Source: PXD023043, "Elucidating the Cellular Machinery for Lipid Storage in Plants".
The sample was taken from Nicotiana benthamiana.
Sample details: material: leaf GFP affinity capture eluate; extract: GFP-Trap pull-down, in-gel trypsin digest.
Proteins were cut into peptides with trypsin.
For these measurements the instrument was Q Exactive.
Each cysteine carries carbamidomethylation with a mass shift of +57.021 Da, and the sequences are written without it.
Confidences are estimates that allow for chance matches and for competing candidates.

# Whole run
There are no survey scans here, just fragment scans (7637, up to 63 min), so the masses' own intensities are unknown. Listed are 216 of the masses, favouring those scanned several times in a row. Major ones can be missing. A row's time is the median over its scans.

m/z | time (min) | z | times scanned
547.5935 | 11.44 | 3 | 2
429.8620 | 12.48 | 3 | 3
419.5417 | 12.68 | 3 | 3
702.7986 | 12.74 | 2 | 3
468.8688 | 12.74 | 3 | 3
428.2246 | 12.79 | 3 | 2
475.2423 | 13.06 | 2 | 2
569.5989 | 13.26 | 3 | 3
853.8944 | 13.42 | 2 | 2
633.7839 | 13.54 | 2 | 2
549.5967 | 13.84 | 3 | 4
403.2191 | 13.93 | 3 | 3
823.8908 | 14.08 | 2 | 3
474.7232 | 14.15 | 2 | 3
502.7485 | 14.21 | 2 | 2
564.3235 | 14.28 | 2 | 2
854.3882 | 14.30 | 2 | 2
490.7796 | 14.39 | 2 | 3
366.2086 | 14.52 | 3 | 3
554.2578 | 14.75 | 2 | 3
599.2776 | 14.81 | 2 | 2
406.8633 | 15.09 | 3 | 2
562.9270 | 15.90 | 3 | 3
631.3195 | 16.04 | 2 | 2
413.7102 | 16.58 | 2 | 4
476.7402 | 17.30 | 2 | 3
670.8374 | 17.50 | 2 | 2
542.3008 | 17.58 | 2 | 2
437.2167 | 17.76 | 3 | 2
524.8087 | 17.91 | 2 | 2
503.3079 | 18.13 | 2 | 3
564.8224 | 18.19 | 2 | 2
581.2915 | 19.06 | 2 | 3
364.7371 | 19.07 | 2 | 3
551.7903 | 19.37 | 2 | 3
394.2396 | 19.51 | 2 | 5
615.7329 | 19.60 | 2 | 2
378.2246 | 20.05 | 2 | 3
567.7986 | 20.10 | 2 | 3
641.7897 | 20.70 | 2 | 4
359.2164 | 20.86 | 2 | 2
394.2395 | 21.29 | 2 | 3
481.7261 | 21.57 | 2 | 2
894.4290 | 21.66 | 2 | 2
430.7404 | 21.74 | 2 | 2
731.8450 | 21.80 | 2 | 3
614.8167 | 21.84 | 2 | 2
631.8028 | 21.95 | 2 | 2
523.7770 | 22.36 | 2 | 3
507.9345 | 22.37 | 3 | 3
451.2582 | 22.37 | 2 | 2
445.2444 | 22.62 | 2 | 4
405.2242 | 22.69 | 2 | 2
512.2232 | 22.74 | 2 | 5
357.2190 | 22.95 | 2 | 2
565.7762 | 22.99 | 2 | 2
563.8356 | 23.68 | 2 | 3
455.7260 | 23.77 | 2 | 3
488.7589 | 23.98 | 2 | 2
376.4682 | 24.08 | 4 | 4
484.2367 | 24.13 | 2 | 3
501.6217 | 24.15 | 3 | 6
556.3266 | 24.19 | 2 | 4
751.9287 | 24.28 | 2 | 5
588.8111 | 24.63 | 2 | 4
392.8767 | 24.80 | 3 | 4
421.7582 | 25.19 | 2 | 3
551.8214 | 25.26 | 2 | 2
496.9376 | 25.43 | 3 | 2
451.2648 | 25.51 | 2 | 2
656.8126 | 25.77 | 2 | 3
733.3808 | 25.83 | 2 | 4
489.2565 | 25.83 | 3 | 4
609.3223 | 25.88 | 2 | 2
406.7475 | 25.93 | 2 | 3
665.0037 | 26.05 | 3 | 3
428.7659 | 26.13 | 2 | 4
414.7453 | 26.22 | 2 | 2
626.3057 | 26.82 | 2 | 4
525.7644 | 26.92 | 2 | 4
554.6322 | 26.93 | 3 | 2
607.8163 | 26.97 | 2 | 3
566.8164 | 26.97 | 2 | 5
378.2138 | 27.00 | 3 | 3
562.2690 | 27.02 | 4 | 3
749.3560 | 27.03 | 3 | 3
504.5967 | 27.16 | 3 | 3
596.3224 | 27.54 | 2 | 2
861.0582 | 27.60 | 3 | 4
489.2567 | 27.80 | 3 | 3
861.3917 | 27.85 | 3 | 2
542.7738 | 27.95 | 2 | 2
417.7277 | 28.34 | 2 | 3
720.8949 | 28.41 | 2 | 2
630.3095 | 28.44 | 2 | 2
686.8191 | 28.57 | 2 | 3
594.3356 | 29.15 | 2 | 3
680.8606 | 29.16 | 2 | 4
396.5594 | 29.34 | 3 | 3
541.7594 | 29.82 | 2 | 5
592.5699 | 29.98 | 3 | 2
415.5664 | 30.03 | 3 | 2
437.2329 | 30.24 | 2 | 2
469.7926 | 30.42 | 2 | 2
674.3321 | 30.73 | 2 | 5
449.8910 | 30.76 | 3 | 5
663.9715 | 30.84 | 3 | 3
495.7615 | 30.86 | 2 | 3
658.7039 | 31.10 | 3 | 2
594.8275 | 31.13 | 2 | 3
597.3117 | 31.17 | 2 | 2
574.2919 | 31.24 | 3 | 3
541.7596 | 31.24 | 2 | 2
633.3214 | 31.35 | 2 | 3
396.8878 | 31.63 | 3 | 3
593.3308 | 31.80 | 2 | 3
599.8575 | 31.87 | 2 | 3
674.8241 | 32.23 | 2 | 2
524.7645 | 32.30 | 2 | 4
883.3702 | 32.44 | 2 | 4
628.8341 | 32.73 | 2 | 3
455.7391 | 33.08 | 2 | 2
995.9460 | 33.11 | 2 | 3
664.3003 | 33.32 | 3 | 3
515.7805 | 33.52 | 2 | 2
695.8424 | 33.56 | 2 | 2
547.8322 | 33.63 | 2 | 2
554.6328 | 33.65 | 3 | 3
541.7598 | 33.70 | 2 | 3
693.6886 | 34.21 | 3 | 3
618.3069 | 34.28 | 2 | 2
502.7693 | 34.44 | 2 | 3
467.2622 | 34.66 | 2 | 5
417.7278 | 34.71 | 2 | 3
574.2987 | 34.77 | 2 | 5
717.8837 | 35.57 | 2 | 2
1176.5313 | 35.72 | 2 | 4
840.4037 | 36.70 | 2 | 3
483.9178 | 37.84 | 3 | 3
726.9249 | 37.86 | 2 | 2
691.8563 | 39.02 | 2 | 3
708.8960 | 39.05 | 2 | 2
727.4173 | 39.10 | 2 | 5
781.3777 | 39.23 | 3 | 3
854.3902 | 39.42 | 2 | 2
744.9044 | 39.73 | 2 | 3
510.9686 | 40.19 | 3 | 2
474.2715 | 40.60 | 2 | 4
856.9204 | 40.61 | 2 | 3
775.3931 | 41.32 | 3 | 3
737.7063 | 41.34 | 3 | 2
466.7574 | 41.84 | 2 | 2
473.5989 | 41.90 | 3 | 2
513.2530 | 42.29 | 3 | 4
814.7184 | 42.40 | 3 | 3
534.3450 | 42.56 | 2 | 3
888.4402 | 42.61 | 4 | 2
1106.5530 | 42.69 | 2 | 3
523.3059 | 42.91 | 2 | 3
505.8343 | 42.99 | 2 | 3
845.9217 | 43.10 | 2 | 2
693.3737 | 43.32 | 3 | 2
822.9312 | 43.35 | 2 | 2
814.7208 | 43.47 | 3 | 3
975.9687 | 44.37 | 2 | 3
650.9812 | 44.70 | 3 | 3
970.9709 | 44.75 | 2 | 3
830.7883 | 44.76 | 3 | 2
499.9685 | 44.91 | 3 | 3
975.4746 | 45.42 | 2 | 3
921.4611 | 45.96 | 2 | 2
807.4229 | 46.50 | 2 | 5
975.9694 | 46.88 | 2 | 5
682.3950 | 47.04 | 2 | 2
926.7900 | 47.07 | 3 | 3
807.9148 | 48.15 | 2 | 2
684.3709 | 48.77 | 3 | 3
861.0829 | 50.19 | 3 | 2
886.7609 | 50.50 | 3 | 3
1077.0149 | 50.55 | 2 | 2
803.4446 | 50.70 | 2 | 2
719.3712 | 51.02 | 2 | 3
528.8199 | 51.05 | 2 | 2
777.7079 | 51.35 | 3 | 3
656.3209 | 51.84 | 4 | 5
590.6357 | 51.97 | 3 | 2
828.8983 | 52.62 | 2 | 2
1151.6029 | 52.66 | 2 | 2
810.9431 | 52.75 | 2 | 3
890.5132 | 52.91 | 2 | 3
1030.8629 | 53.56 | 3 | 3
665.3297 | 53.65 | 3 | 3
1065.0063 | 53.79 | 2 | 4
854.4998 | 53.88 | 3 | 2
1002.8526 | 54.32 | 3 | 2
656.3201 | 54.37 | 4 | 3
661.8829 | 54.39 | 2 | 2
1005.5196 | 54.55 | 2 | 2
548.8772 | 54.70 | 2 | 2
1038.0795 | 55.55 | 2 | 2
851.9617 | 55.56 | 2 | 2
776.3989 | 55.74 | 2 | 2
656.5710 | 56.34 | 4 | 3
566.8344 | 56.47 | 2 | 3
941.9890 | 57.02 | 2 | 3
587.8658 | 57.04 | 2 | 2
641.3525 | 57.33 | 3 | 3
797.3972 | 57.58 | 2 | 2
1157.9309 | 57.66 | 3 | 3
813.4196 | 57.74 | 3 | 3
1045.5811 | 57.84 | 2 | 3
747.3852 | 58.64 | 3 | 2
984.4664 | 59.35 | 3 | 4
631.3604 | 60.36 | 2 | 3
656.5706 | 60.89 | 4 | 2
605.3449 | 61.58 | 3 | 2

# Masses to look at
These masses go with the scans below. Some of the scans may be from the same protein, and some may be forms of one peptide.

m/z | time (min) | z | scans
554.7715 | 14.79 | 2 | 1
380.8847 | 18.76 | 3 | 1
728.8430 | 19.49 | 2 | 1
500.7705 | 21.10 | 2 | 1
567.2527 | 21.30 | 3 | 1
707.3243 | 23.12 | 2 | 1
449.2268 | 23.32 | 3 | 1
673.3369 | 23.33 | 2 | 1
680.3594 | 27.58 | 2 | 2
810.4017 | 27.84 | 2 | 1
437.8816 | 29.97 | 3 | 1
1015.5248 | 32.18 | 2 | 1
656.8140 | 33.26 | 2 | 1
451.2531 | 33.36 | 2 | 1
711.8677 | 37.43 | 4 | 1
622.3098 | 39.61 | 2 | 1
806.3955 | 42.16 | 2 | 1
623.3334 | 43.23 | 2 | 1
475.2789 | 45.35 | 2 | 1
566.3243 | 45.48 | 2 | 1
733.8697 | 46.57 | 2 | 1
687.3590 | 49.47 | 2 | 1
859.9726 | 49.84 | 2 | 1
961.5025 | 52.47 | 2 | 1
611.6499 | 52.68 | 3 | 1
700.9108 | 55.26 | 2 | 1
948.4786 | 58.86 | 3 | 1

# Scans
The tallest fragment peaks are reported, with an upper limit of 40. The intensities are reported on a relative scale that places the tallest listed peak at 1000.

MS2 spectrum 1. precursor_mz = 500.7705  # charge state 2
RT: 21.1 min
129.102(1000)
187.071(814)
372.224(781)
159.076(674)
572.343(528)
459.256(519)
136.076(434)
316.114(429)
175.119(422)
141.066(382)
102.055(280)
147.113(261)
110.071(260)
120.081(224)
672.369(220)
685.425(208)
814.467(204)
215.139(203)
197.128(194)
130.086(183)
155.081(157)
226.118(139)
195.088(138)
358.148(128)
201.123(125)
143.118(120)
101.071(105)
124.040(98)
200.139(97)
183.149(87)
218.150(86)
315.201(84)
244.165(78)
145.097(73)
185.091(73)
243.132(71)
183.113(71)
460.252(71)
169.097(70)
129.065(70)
Ranking: {"GEEIISPGAK": "firm"}
Fragment ions:
  101.07 internal GA-CO
  102.06 imm(E)
  129.07 internal GA
  129.10 y1-H2O
  130.09 y1-NH3
  147.11 y1
  155.08 internal PG
  159.08 a2
  185.09 internal SP
  187.07 b2
  200.14 y2-H2O
  201.12 y2-NH3
  215.14 internal EI-CO
  218.15 y2
  226.12 internal PGA
  243.13 internal EI
  316.11 b3
  372.22 y4
  459.26 y5
  572.34 y6
  685.43 y7
  814.47 y8

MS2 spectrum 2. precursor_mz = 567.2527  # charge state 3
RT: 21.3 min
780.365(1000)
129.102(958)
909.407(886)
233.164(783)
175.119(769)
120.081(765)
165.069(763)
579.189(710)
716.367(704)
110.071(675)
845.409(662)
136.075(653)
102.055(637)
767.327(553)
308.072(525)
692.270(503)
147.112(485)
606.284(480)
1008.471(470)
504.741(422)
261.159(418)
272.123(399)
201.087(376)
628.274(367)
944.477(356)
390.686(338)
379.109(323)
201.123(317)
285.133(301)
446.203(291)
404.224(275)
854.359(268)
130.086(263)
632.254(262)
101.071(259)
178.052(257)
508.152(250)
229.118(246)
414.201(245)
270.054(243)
Ranking: {"M[Oxidation]CAEAIVEGSEM[Oxidation]GKR": "firm"}
Fragment ions:
  102.06 imm(E)
  175.12 y1
  272.12 internal AEA
  308.07 b2
  379.11 b3
  390.69 y7^2
  446.20 y8-H2O^2
  504.74 y9^2
  508.15 b4
  579.19 b5
  628.27 b6-CH4SO
  692.27 b6
  716.37 y7-CH4SO
  780.37 y7
  845.41 y8-CH4SO
  909.41 y8
  944.48 y9-CH4SO
  1008.47 y9

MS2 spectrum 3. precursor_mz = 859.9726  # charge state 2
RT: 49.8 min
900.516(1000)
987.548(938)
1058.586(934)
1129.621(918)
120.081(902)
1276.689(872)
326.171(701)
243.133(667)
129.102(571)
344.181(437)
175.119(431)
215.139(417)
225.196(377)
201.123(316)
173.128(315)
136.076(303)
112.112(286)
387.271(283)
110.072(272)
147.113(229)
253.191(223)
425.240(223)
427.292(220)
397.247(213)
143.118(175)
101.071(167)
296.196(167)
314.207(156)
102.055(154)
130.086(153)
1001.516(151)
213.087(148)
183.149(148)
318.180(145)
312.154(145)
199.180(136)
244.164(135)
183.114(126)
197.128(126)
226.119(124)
Ranking: {"LETVFAASPTSLDVLR": "firm"}
Fragment ions:
  102.06 imm(E)
  120.08 imm(F)
  173.13 internal TV-CO
  175.12 y1
  183.11 internal TV-H2O
  201.12 internal TV
  215.14 a2
  243.13 b2
  318.18 internal VFA
  326.17 b3-H2O
  344.18 b3
  387.27 y3
  425.24 b4-H2O
  900.52 y8
  987.55 y9
  1058.59 y10
  1129.62 y11
  1276.69 y12

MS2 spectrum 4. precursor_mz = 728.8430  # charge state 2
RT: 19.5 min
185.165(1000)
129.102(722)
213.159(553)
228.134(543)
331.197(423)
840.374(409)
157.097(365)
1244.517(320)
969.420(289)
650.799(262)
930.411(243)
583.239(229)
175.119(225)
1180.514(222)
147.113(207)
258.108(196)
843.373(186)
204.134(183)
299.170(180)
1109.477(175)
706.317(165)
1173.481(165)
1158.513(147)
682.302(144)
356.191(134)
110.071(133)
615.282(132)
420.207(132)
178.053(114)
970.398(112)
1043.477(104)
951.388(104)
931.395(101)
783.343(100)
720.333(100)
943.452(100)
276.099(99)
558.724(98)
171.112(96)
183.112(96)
Ranking: {"GVAADLSHCNTPSK": "firm"}
Fragment ions:
  110.07 imm(H)
  129.10 a2
  147.11 y1
  157.10 b2
  171.11 internal VA
  228.13 b3
  258.11 internal AAD
  299.17 b4
  331.20 y3
  615.28 y11^2
  650.80 y12^2
  706.32 y6
  720.33 parent-NH3^2
  843.37 y7
  930.41 y8
  1158.51 y10

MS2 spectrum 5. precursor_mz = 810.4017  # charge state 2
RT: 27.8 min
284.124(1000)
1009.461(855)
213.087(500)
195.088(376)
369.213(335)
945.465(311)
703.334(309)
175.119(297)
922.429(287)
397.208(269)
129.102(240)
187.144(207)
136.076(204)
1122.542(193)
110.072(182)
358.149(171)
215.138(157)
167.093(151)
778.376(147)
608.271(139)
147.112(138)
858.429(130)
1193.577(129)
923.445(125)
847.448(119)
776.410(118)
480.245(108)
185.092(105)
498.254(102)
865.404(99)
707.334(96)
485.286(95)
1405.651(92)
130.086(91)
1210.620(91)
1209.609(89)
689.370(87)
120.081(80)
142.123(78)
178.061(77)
Ranking: {"LTPDAISGSAVNM[Oxidation]EAK": "firm"}
Fragment ions:
  129.10 y1-H2O
  130.09 y1-NH3
  147.11 y1
  187.14 a2
  215.14 b2
  284.12 internal PDA
  397.21 internal PDAI
  480.25 b5-H2O
  498.25 b5
  608.27 y5
  703.33 y14^2
  707.33 y6
  778.38 y7
  858.43 y9-CH4SO
  865.40 y8
  922.43 y9
  945.47 y10-CH4SO
  1009.46 y10
  1122.54 y11
  1193.58 y12
  1209.61 b13-CH4SO
  1210.62 b13-CH4SO iso1
  1405.65 y14

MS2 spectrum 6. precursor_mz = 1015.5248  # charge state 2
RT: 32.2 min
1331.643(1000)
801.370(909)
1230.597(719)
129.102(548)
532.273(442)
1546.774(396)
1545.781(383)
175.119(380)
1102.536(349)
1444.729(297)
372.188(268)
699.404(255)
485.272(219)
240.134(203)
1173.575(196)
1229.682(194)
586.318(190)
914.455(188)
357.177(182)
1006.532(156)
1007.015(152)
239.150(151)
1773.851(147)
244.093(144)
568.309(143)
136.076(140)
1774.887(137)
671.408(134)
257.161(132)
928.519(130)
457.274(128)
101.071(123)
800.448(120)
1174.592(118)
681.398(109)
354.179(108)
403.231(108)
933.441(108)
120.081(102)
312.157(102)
Ranking: {"KQDITITGASTLPGDEVER": "firm"}
Fragment ions:
  101.07 imm(Q)
  175.12 y1
  239.15 b2-H2O
  240.13 b2-NH3
  244.09 internal QD
  257.16 b2
  354.18 b3-H2O
  357.18 internal QDI
  372.19 b3
  403.23 y3
  457.27 a4
  485.27 b4
  532.27 y4
  568.31 b5-H2O
  586.32 b5
  671.41 a6
  681.40 b6-H2O
  699.40 b6
  800.45 b7
  801.37 y7
  914.46 y8
  928.52 b9
  1007.02 parent-NH3^2
  1102.54 y10
  1173.58 y11
  1229.68 b12
  1230.60 y12
  1331.64 y13
  1444.73 y14
  1545.78 y15
  1546.77 y15 iso1

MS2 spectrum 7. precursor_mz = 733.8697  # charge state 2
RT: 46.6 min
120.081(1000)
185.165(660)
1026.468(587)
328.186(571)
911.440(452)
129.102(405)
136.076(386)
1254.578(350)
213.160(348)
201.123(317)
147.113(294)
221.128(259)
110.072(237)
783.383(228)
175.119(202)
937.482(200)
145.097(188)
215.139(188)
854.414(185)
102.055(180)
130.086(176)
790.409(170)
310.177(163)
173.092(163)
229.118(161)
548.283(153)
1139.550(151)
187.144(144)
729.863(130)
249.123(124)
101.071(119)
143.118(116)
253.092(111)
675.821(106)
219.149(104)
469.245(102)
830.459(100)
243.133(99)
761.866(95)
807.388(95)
Ranking: unknown

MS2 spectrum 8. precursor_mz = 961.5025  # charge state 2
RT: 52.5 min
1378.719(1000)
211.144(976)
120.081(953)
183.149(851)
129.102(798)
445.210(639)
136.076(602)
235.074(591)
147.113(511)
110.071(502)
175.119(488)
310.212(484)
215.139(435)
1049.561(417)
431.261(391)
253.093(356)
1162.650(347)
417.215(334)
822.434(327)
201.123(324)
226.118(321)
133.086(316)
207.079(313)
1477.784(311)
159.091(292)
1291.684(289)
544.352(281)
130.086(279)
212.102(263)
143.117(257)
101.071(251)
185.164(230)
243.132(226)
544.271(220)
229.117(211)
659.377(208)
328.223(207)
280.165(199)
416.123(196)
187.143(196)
Ranking: {"M[Oxidation]SPLVSELNLYDIANVK": "firm"}
Fragment ions:
  129.10 y1-H2O
  130.09 y1-NH3
  136.08 imm(Y)
  147.11 y1
  183.15 internal PL-CO
  201.12 internal DI-CO
  207.08 a2
  211.14 internal PL
  215.14 internal EL-CO
  229.12 internal DI
  235.07 b2
  243.13 internal EL
  310.21 internal PLV
  417.22 a4
  431.26 y4
  445.21 b4
  544.27 b5
  544.35 y5
  659.38 y6
  822.43 y7
  1049.56 y9
  1162.65 y10
  1291.68 y11
  1378.72 y12
  1477.78 y13

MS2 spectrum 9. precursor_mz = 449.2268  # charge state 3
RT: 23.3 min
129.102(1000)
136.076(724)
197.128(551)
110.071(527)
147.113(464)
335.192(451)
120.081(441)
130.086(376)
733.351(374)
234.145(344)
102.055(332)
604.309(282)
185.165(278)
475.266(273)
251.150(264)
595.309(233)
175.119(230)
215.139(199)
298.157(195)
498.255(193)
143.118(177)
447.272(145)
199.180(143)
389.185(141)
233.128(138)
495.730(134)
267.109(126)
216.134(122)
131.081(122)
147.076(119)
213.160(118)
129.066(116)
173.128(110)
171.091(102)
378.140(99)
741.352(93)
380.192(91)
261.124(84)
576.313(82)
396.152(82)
Ranking: {"ELLHEEPYTSK": "firm"}
Fragment ions:
  102.06 a1
  110.07 imm(H)
  129.10 y1-H2O
  130.09 y1-NH3
  136.08 imm(Y)
  147.11 y1
  215.14 a2
  216.13 y2-H2O
  233.13 internal PY-CO
  234.15 y2
  251.15 internal LH
  261.12 internal PY
  267.11 internal HE
  298.16 y5^2
  335.19 y3
  378.14 internal HEE-H2O
  380.19 internal LHE
  396.15 internal HEE
  475.27 b4-H2O
  495.73 y8^2
  498.26 y4
  595.31 y5
  604.31 b5-H2O
  733.35 b6-H2O

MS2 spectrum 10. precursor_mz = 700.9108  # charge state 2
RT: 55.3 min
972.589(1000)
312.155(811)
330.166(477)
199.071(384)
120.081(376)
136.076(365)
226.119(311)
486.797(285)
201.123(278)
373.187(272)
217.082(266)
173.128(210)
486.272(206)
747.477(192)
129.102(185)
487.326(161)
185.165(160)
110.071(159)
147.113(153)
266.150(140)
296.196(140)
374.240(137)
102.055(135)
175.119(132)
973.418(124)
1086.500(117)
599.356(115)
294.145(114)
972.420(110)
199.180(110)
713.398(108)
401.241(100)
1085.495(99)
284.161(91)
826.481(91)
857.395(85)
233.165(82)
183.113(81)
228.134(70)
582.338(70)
Ranking: {"ESLVPQFILNLK": "firm"}
Fragment ions:
  102.06 a1
  120.08 imm(F)
  129.10 y1-H2O
  147.11 y1
  173.13 internal SL-CO
  183.11 internal SL-H2O
  199.07 b2-H2O
  201.12 internal SL
  217.08 b2
  226.12 internal PQ
  228.13 internal LN
  312.16 b3-H2O
  330.17 b3
  373.19 internal PQF
  374.24 y3
  486.27 internal PQFI
  486.80 y8^2
  487.33 y4
  599.36 internal PQFIL
  713.40 internal PQFILN
  747.48 y6
  972.59 y8

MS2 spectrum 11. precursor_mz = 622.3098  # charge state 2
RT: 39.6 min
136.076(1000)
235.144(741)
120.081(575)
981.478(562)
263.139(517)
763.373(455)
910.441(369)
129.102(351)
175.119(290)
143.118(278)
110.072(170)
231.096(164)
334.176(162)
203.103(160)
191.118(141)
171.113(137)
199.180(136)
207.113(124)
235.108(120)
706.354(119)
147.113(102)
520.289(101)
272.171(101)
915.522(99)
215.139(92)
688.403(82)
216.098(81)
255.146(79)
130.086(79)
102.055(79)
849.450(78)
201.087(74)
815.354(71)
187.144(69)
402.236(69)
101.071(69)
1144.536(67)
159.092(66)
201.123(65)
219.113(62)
Ranking: {"VYAFGGEFTPR": "firm"}
Fragment ions:
  102.06 imm(E)
  120.08 imm(F)
  136.08 imm(Y)
  175.12 y1
  191.12 internal AF-CO
  207.11 internal YA-CO
  219.11 internal AF
  235.11 internal YA
  235.14 a2
  255.15 y2-NH3
  263.14 b2
  272.17 y2
  334.18 b3
  520.29 y4
  706.35 y6
  763.37 y7
  910.44 y8
  981.48 y9
  1144.54 y10

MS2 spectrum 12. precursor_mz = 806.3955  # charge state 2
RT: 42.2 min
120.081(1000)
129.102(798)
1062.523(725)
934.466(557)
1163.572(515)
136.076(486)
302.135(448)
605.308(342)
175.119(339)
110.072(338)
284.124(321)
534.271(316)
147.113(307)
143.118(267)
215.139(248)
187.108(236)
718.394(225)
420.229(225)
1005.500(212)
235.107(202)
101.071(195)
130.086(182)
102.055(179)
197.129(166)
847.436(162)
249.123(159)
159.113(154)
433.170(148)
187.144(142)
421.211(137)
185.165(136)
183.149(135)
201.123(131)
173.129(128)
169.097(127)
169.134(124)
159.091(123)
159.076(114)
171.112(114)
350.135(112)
Ranking: {"VSDFTGASELANCLK": "good"}
Fragment ions:
  102.06 imm(E)
  120.08 imm(F)
  129.10 y1-H2O
  130.09 y1-NH3
  147.11 y1
  159.08 internal TG
  159.11 a2
  169.10 b2-H2O
  187.11 b2
  249.12 internal FT
  284.12 b3-H2O
  302.14 b3
  350.14 internal SDF
  420.23 y3
  534.27 y4
  605.31 y5
  718.39 y6
  847.44 y7
  934.47 y8
  1005.50 y9
  1062.52 y10
  1163.57 y11

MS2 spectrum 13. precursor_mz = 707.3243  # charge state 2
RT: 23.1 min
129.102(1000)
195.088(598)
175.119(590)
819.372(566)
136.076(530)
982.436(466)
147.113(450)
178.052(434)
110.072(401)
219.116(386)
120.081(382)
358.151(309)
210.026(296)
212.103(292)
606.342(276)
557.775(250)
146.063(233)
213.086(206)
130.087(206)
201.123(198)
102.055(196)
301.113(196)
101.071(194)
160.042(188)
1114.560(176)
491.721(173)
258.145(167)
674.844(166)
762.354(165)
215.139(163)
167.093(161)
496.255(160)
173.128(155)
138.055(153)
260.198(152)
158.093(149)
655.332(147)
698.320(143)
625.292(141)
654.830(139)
Ranking: {"SSGSLYGHESFSR": "firm"}
Fragment ions:
  102.06 imm(E)
  110.07 imm(H)
  120.08 imm(F)
  136.08 imm(Y)
  158.09 y1-NH3
  175.12 y1
  258.15 internal GSL
  301.11 b4-H2O
  358.15 internal YGH
  491.72 y8^2
  496.26 y4
  625.29 y5
  698.32 parent-H2O^2
  762.35 y6
  819.37 y7
  982.44 y8

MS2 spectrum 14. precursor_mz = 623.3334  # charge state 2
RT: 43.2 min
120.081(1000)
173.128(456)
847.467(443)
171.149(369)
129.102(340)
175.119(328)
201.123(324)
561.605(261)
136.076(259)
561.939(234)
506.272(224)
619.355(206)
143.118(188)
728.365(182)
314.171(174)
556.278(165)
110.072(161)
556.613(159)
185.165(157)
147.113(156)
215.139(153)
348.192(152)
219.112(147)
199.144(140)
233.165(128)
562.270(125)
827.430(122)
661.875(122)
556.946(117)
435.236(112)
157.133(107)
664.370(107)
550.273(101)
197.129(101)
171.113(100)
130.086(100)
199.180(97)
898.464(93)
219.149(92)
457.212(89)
Ranking: {"SLFAVSAIM[Oxidation]YK": "firm"}
Fragment ions:
  120.08 imm(F)
  129.10 y1-H2O
  130.09 y1-NH3
  136.08 imm(Y)
  147.11 y1
  173.13 a2
  201.12 b2
  348.19 b3
  457.21 y3
  664.37 y6-CH4SO
  728.37 y6
  827.43 y7
  898.46 y8

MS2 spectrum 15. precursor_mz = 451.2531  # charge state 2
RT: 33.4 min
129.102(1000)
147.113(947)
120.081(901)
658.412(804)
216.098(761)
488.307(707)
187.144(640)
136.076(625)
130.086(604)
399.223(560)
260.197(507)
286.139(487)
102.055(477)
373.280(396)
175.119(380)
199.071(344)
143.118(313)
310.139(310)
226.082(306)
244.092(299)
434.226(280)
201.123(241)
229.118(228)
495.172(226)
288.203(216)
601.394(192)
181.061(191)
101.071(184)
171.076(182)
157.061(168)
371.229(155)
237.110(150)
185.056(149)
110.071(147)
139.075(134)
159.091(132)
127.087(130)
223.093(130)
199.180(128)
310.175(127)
Ranking: {"NEGIDLLK": "firm"}
Fragment ions:
  102.06 imm(E)
  129.10 y1-H2O
  130.09 y1-NH3
  147.11 y1
  216.10 a2
  226.08 b2-H2O
  244.09 b2
  260.20 y2
  286.14 internal GID
  373.28 y3
  399.22 internal GIDL
  488.31 y4
  601.39 y5
  658.41 y6

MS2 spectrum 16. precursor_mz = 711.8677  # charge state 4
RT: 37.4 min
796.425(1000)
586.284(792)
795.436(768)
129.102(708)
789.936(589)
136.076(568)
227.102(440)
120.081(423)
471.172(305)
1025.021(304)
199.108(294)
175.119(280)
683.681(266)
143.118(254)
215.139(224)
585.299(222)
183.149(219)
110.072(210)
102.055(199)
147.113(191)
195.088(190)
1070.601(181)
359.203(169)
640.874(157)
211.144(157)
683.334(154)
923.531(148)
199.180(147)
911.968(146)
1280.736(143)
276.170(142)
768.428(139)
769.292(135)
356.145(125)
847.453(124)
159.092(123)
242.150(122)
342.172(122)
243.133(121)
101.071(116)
Ranking: {"KAAGEEPLPEEDPSNPIFKPLPEPSR": "firm"}
Fragment ions:
  102.06 imm(E)
  120.08 imm(F)
  175.12 y1
  183.15 internal PL-CO
  199.11 internal EP-CO
  211.14 internal PL
  227.10 internal EP
  276.17 internal FK
  342.17 b7^2
  356.15 internal EEP
  359.20 y3
  471.17 internal PEED
  585.30 y5
  586.28 b6
  640.87 y11^2
  683.33 b7
  683.68 y18^3
  768.43 a8
  789.94 y14^2
  795.44 y7
  796.43 b8
  847.45 y15^2
  911.97 y16^2
  923.53 y8
  1025.02 y18^2
  1070.60 y9
  1280.74 y11

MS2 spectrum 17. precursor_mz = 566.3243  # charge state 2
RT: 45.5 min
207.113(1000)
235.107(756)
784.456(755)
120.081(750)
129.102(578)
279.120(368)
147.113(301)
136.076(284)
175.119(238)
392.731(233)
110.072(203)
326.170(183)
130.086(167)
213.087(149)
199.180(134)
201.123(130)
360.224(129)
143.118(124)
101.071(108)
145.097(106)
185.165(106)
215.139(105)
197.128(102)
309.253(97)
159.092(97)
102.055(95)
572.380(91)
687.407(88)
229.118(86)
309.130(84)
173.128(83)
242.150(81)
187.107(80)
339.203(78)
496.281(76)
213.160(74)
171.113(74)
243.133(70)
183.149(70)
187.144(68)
Ranking: {"SFIPDLVAAAK": "firm"}
Fragment ions:
  120.08 imm(F)
  129.10 y1-H2O
  130.09 y1-NH3
  143.12 internal VA-CO
  147.11 y1
  171.11 internal VA
  185.17 internal LV-CO
  201.12 y2-NH3
  207.11 a2
  213.09 internal PD
  213.16 internal LV
  229.12 internal DL
  235.11 b2
  242.15 internal VAA
  326.17 internal IPD
  360.22 y4
  392.73 y8^2
  572.38 y6
  687.41 y7
  784.46 y8

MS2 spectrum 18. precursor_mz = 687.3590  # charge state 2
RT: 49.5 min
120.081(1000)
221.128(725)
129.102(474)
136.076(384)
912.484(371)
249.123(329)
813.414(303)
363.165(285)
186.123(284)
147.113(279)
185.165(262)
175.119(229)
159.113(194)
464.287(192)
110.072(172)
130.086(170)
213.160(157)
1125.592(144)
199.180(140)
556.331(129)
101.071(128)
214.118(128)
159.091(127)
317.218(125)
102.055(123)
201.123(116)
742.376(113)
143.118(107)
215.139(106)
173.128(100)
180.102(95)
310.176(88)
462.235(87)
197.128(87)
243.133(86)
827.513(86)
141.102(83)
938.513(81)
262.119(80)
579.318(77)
Ranking: {"TFNVVAYDFGIK": "firm"}
Fragment ions:
  120.08 imm(F)
  129.10 y1-H2O
  130.09 y1-NH3
  136.08 imm(Y)
  147.11 y1
  186.12 internal NV-CO
  214.12 internal NV
  221.13 a2
  249.12 b2
  262.12 internal FN
  317.22 y3
  363.17 b3
  462.24 b4
  464.29 y4
  579.32 y5
  742.38 y6
  813.41 y7
  912.48 y8
  1125.59 y10

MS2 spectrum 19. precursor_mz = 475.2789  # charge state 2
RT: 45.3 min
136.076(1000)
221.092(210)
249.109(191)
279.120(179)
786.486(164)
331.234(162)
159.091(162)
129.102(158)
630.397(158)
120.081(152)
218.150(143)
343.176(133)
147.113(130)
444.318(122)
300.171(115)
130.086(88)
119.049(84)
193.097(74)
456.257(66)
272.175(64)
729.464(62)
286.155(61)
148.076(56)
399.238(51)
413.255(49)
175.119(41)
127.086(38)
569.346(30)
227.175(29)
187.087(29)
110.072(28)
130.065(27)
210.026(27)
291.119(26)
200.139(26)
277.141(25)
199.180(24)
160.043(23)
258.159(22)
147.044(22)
Ranking: {"YGVWLLAK": "firm"}
Fragment ions:
  129.10 y1-H2O
  130.09 y1-NH3
  136.08 imm(Y)
  147.11 y1
  159.09 imm(W)
  193.10 a2
  199.18 internal LL-CO
  200.14 y2-H2O
  218.15 y2
  221.09 b2
  227.18 internal LL
  258.16 internal VW-CO
  272.18 internal WL-CO
  286.16 internal VW
  300.17 internal WL
  331.23 y3
  343.18 internal GVW
  399.24 internal VWL
  413.26 internal WLL
  444.32 y4
  456.26 internal GVWL
  630.40 y5
  729.46 y6
  786.49 y7

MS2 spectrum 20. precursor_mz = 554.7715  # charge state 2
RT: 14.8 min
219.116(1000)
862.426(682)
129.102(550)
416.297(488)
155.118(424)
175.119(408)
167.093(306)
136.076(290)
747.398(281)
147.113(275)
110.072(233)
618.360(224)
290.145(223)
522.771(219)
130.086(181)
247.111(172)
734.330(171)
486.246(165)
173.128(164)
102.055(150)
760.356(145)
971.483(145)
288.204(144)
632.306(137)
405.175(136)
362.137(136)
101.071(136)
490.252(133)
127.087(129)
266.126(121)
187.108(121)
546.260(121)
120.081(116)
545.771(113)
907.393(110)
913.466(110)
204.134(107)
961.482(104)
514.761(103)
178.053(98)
Ranking: {"M[Oxidation]VDESDLRK": "firm"}
Fragment ions:
  102.06 imm(E)
  129.10 y1-H2O
  130.09 y1-NH3
  147.11 y1
  219.12 a2
  247.11 b2
  362.14 b3
  416.30 y3
  522.77 parent-CH4SO^2
  546.26 parent-NH3^2
  618.36 y5
  747.40 y6
  862.43 y7

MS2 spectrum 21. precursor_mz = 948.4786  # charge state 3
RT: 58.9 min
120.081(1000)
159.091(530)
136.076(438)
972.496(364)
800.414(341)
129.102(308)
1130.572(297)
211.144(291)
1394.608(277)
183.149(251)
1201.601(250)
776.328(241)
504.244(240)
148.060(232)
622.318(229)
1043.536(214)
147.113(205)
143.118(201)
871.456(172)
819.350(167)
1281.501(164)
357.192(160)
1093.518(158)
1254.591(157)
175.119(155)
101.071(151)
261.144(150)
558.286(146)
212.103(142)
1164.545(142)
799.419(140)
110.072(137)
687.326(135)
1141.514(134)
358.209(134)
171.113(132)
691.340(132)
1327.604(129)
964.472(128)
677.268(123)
Ranking: {"DKYANVTYADLFQLASATAIEEAGGPK": "firm"}
Fragment ions:
  101.07 imm(Q)
  120.08 imm(F)
  129.10 y1-H2O
  136.08 imm(Y)
  147.11 y1
  212.10 internal GGP
  358.21 y4
  504.24 internal DLFQ
  558.29 y6
  687.33 y7
  691.34 b6
  800.41 y8
  871.46 y9
  972.50 y10
  1043.54 y11
  1130.57 y12
  1141.51 b10
  1201.60 y13
  1254.59 b11

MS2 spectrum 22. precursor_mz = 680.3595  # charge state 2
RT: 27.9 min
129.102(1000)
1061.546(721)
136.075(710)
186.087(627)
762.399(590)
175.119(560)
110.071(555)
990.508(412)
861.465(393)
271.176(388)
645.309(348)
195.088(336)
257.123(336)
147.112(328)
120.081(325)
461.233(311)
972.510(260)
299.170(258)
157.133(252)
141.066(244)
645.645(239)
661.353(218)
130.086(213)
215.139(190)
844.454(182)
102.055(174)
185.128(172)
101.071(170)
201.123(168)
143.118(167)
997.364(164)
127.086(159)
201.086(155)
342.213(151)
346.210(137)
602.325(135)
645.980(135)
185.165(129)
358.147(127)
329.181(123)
Ranking: {"GGAIAEVTTVDQAK": "firm"}
Fragment ions:
  101.07 imm(Q)
  102.06 imm(E)
  129.10 y1-H2O
  130.09 y1-NH3
  147.11 y1
  157.13 internal AI-CO
  185.13 internal AI
  186.09 b3
  201.09 internal AE
  201.12 y2-NH3
  271.18 a4
  299.17 b4
  329.18 y3-NH3
  346.21 y3
  461.23 y4
  661.35 y6
  762.40 y7
  861.47 y8
  990.51 y9
  1061.55 y10

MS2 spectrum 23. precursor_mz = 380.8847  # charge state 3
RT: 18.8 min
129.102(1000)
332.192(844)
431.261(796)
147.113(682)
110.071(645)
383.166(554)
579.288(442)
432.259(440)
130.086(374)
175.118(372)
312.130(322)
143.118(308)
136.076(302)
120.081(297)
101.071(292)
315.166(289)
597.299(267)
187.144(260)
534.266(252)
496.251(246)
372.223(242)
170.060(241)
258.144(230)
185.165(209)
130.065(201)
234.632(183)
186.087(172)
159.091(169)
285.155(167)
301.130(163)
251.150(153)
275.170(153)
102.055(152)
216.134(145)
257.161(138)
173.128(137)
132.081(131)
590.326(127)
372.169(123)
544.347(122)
Ranking: {"SSHAITIVGQK": "firm"}
Fragment ions:
  101.07 imm(Q)
  110.07 imm(H)
  129.10 y1-H2O
  130.09 y1-NH3
  147.11 y1
  186.09 internal GQ
  216.13 y4^2
  257.16 y2-H2O
  258.14 y2-NH3
  275.17 y2
  285.16 internal VGQ
  312.13 b3
  315.17 y3-NH3
  332.19 y3
  383.17 b4
  431.26 y4
  496.25 b5
  544.35 y5
  579.29 b6-H2O
  597.30 b6

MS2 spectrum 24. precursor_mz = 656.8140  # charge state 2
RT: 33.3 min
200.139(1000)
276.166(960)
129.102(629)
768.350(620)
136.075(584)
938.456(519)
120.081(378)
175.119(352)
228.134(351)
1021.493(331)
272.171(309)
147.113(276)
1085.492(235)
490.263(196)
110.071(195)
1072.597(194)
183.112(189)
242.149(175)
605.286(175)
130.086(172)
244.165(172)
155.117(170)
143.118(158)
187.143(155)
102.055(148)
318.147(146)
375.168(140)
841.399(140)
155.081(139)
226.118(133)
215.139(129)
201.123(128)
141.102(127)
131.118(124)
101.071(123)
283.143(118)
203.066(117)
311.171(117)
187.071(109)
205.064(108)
Ranking: {"NIM[Oxidation]GIYDVDTR": "firm"}
Fragment ions:
  136.08 imm(Y)
  175.12 y1
  200.14 a2
  205.06 internal M[Oxidation]G
  228.13 b2
  276.17 y2
  311.17 b3-CH4SO
  318.15 internal IM[Oxidation]G
  375.17 b3
  490.26 y4
  605.29 y5
  768.35 y6
  938.46 y8
  1021.49 y9-CH4SO
  1085.49 y9

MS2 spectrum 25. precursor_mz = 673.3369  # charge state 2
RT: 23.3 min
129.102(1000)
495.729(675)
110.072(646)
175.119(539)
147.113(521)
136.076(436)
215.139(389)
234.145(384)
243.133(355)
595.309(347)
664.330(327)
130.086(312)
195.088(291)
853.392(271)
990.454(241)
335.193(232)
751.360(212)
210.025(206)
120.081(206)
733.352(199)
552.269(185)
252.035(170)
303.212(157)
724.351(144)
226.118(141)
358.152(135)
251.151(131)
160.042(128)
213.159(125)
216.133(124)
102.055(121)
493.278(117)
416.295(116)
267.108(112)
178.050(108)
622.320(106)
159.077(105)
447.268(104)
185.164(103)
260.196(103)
The same neutral mass as scan 9, in a different charge state and at about the same time. Recurring here: that scan's y1, y2, y3, y5 and y8^2.
Ranking: {"ELLHEEPYTSK": "firm"}
Fragment ions:
  102.06 a1
  110.07 imm(H)
  129.10 y1-H2O
  130.09 y1-NH3
  136.08 imm(Y)
  147.11 y1
  215.14 a2
  216.13 y2-H2O
  234.15 y2
  243.13 b2
  251.15 internal LH
  267.11 internal HE
  335.19 y3
  493.28 b4
  495.73 y8^2
  552.27 y9^2
  595.31 y5
  622.32 b5
  664.33 parent-H2O^2
  724.35 y6
  733.35 b6-H2O
  751.36 b6
  853.39 y7
  990.45 y8

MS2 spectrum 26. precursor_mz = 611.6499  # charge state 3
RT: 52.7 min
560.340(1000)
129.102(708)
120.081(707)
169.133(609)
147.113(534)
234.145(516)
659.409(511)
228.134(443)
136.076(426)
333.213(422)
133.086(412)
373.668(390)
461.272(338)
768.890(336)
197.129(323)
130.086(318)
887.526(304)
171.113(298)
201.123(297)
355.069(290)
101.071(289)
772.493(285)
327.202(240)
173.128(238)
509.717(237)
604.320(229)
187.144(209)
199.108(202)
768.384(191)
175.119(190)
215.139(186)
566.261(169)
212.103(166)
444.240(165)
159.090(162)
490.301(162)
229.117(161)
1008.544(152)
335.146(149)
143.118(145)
Ranking: no reliable match

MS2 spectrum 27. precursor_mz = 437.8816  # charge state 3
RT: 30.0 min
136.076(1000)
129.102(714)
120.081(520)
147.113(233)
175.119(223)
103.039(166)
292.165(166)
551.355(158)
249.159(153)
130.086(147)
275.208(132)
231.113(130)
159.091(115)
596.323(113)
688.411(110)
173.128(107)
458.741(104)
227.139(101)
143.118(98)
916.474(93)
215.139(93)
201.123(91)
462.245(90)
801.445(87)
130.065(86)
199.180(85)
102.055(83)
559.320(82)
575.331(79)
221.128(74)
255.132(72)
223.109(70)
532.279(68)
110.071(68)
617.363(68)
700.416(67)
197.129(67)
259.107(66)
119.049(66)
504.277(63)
Ranking: {"M[Oxidation]TFDSYLYKK": "firm"}
Fragment ions:
  120.08 imm(F)
  129.10 y1-H2O
  130.09 y1-NH3
  136.08 imm(Y)
  147.11 y1
  275.21 y2
  292.17 internal YK
  458.74 y7^2
  532.28 y8^2
  551.36 y4
  801.45 y6
  916.47 y7

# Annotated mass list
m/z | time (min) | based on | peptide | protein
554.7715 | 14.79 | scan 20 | M[Oxidation]VDESDLRK | CHLP
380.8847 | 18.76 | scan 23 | SSHAITIVGQK | Nitrile-specifier protein 5-like (A0A1U7Y167)
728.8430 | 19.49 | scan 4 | GVAADLSHCNTPSK | malate dehydrogenase (A0A1U7WVE0)
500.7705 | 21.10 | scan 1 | GEEIISPGAK | Uncharacterized protein LOC104248022 isoform X1 (A0A1U7YH94)
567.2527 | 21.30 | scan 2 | M[Oxidation]CAEAIVEGSEM[Oxidation]GKR | CHLP
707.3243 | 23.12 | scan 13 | SSGSLYGHESFSR | KH domain-containing protein At4g18375 (A0A1U7X319)
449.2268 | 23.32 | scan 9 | ELLHEEPYTSK | Galactokinase isoform X1 (A0A1S4BD28)
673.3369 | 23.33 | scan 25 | ELLHEEPYTSK | Galactokinase isoform X1 (A0A1S4BD28)
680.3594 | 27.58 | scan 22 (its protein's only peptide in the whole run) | GGAIAEVTTVDQAK | Probable pyridoxal biosynthesis protein PDX1.2 (A0A1U7XVT8) (rests on one peptide)
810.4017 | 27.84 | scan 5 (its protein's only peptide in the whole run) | LTPDAISGSAVNM[Oxidation]EAK | Carotene epsilon-monooxygenase, chloroplastic (A0A1U7UMF8) (rests on one peptide)
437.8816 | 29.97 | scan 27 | M[Oxidation]TFDSYLYKK | CHLP
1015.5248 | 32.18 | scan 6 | KQDITITGASTLPGDEVER | Stromal 70 kDa heat shock-related protein, chloroplastic (A0A1U7W8V2)
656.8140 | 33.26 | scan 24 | NIM[Oxidation]GIYDVDTR | Carbamoyl phosphate synthase small chain, chloroplastic (A0A1U7Y409)
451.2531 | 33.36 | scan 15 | NEGIDLLK | Stromal 70 kDa heat shock-related protein, chloroplastic (A0A1U7W8V2)
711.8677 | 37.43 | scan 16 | KAAGEEPLPEEDPSNPIFKPLPEPSR | Eukaryotic translation initiation factor 3 subunit H (A0A1U7VU74)
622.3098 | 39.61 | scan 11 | VYAFGGEFTPR | Nitrile-specifier protein 5-like (A0A1U7Y167)
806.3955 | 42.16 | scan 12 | VSDFTGASELANCLK | malate dehydrogenase (A0A1U7WVE0)
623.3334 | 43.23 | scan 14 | SLFAVSAIM[Oxidation]YK | KH domain-containing protein At4g18375 (A0A1U7X319)
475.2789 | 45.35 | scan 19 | YGVWLLAK | Uncharacterized protein LOC104248022 isoform X1 (A0A1U7YH94)
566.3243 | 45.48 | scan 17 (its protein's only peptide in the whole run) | SFIPDLVAAAK | Exportin-1-like isoform X1 (A0A1U7VDA9) (rests on one peptide)
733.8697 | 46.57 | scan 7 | no label | -
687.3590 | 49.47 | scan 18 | TFNVVAYDFGIK | Carbamoyl phosphate synthase small chain, chloroplastic (A0A1U7Y409)
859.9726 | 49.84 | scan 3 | LETVFAASPTSLDVLR | Galactokinase isoform X1 (A0A1S4BD28)
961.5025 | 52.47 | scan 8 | M[Oxidation]SPLVSELNLYDIANVK | malate dehydrogenase (A0A1U7WVE0)
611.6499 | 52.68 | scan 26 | no label | -
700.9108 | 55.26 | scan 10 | ESLVPQFILNLK | Galactokinase isoform X1 (A0A1S4BD28)
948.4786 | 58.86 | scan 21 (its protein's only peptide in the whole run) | DKYANVTYADLFQLASATAIEEAGGPK | Probable L-ascorbate peroxidase 6, chloroplastic isoform X1 (A0A1U7XEF1) (rests on one peptide)

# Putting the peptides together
- Scans 1 and 19: 2 peptides of Uncharacterized protein LOC104248022 isoform X1 (LOC104248022, A0A1U7YH94, Nicotiana sylvestris). These scans cover residues 66-75 and 116-123 of its 343 residues.
- Scans 2, 20 and 27: 3 peptides of Geranylgeranyl diphosphate reductase, chloroplastic (CHLP, Q9ZS34, Nicotiana tabacum). These scans cover residues 352-375 and 420-429 of its 464 residues.
- Scans 3, 9, 10 and 25: 3 peptides of Galactokinase isoform X1 (LOC107806963, A0A1S4BD28, Nicotiana tabacum). These scans cover residues 323-333, 343-358 and 453-464 of its 500 residues.
- Scans 4, 8 and 12: 3 peptides of malate dehydrogenase (LOC104227965, A0A1U7WVE0, Nicotiana sylvestris). These scans cover residues 144-189 of its 441 residues.
- Scans 6 and 15: 2 peptides of Stromal 70 kDa heat shock-related protein, chloroplastic (LOC104225008, A0A1U7W8V2, Nicotiana sylvestris). These scans cover residues 307-314 and 556-574 of its 706 residues.
- Scans 11 and 23: 2 peptides of Nitrile-specifier protein 5-like (LOC104239929, A0A1U7Y167, Nicotiana sylvestris). These scans cover residues 23-44 of its 324 residues.
- Scans 13 and 14: 2 peptides of KH domain-containing protein At4g18375 (LOC104232538, A0A1U7X319, Nicotiana sylvestris). These scans cover residues 203-213 and 516-528 of its 621 residues.
- Scans 18 and 24: 2 peptides of Carbamoyl phosphate synthase small chain, chloroplastic (LOC104240792, A0A1U7Y409, Nicotiana sylvestris). These scans cover residues 160-170 and 242-253 of its 431 residues.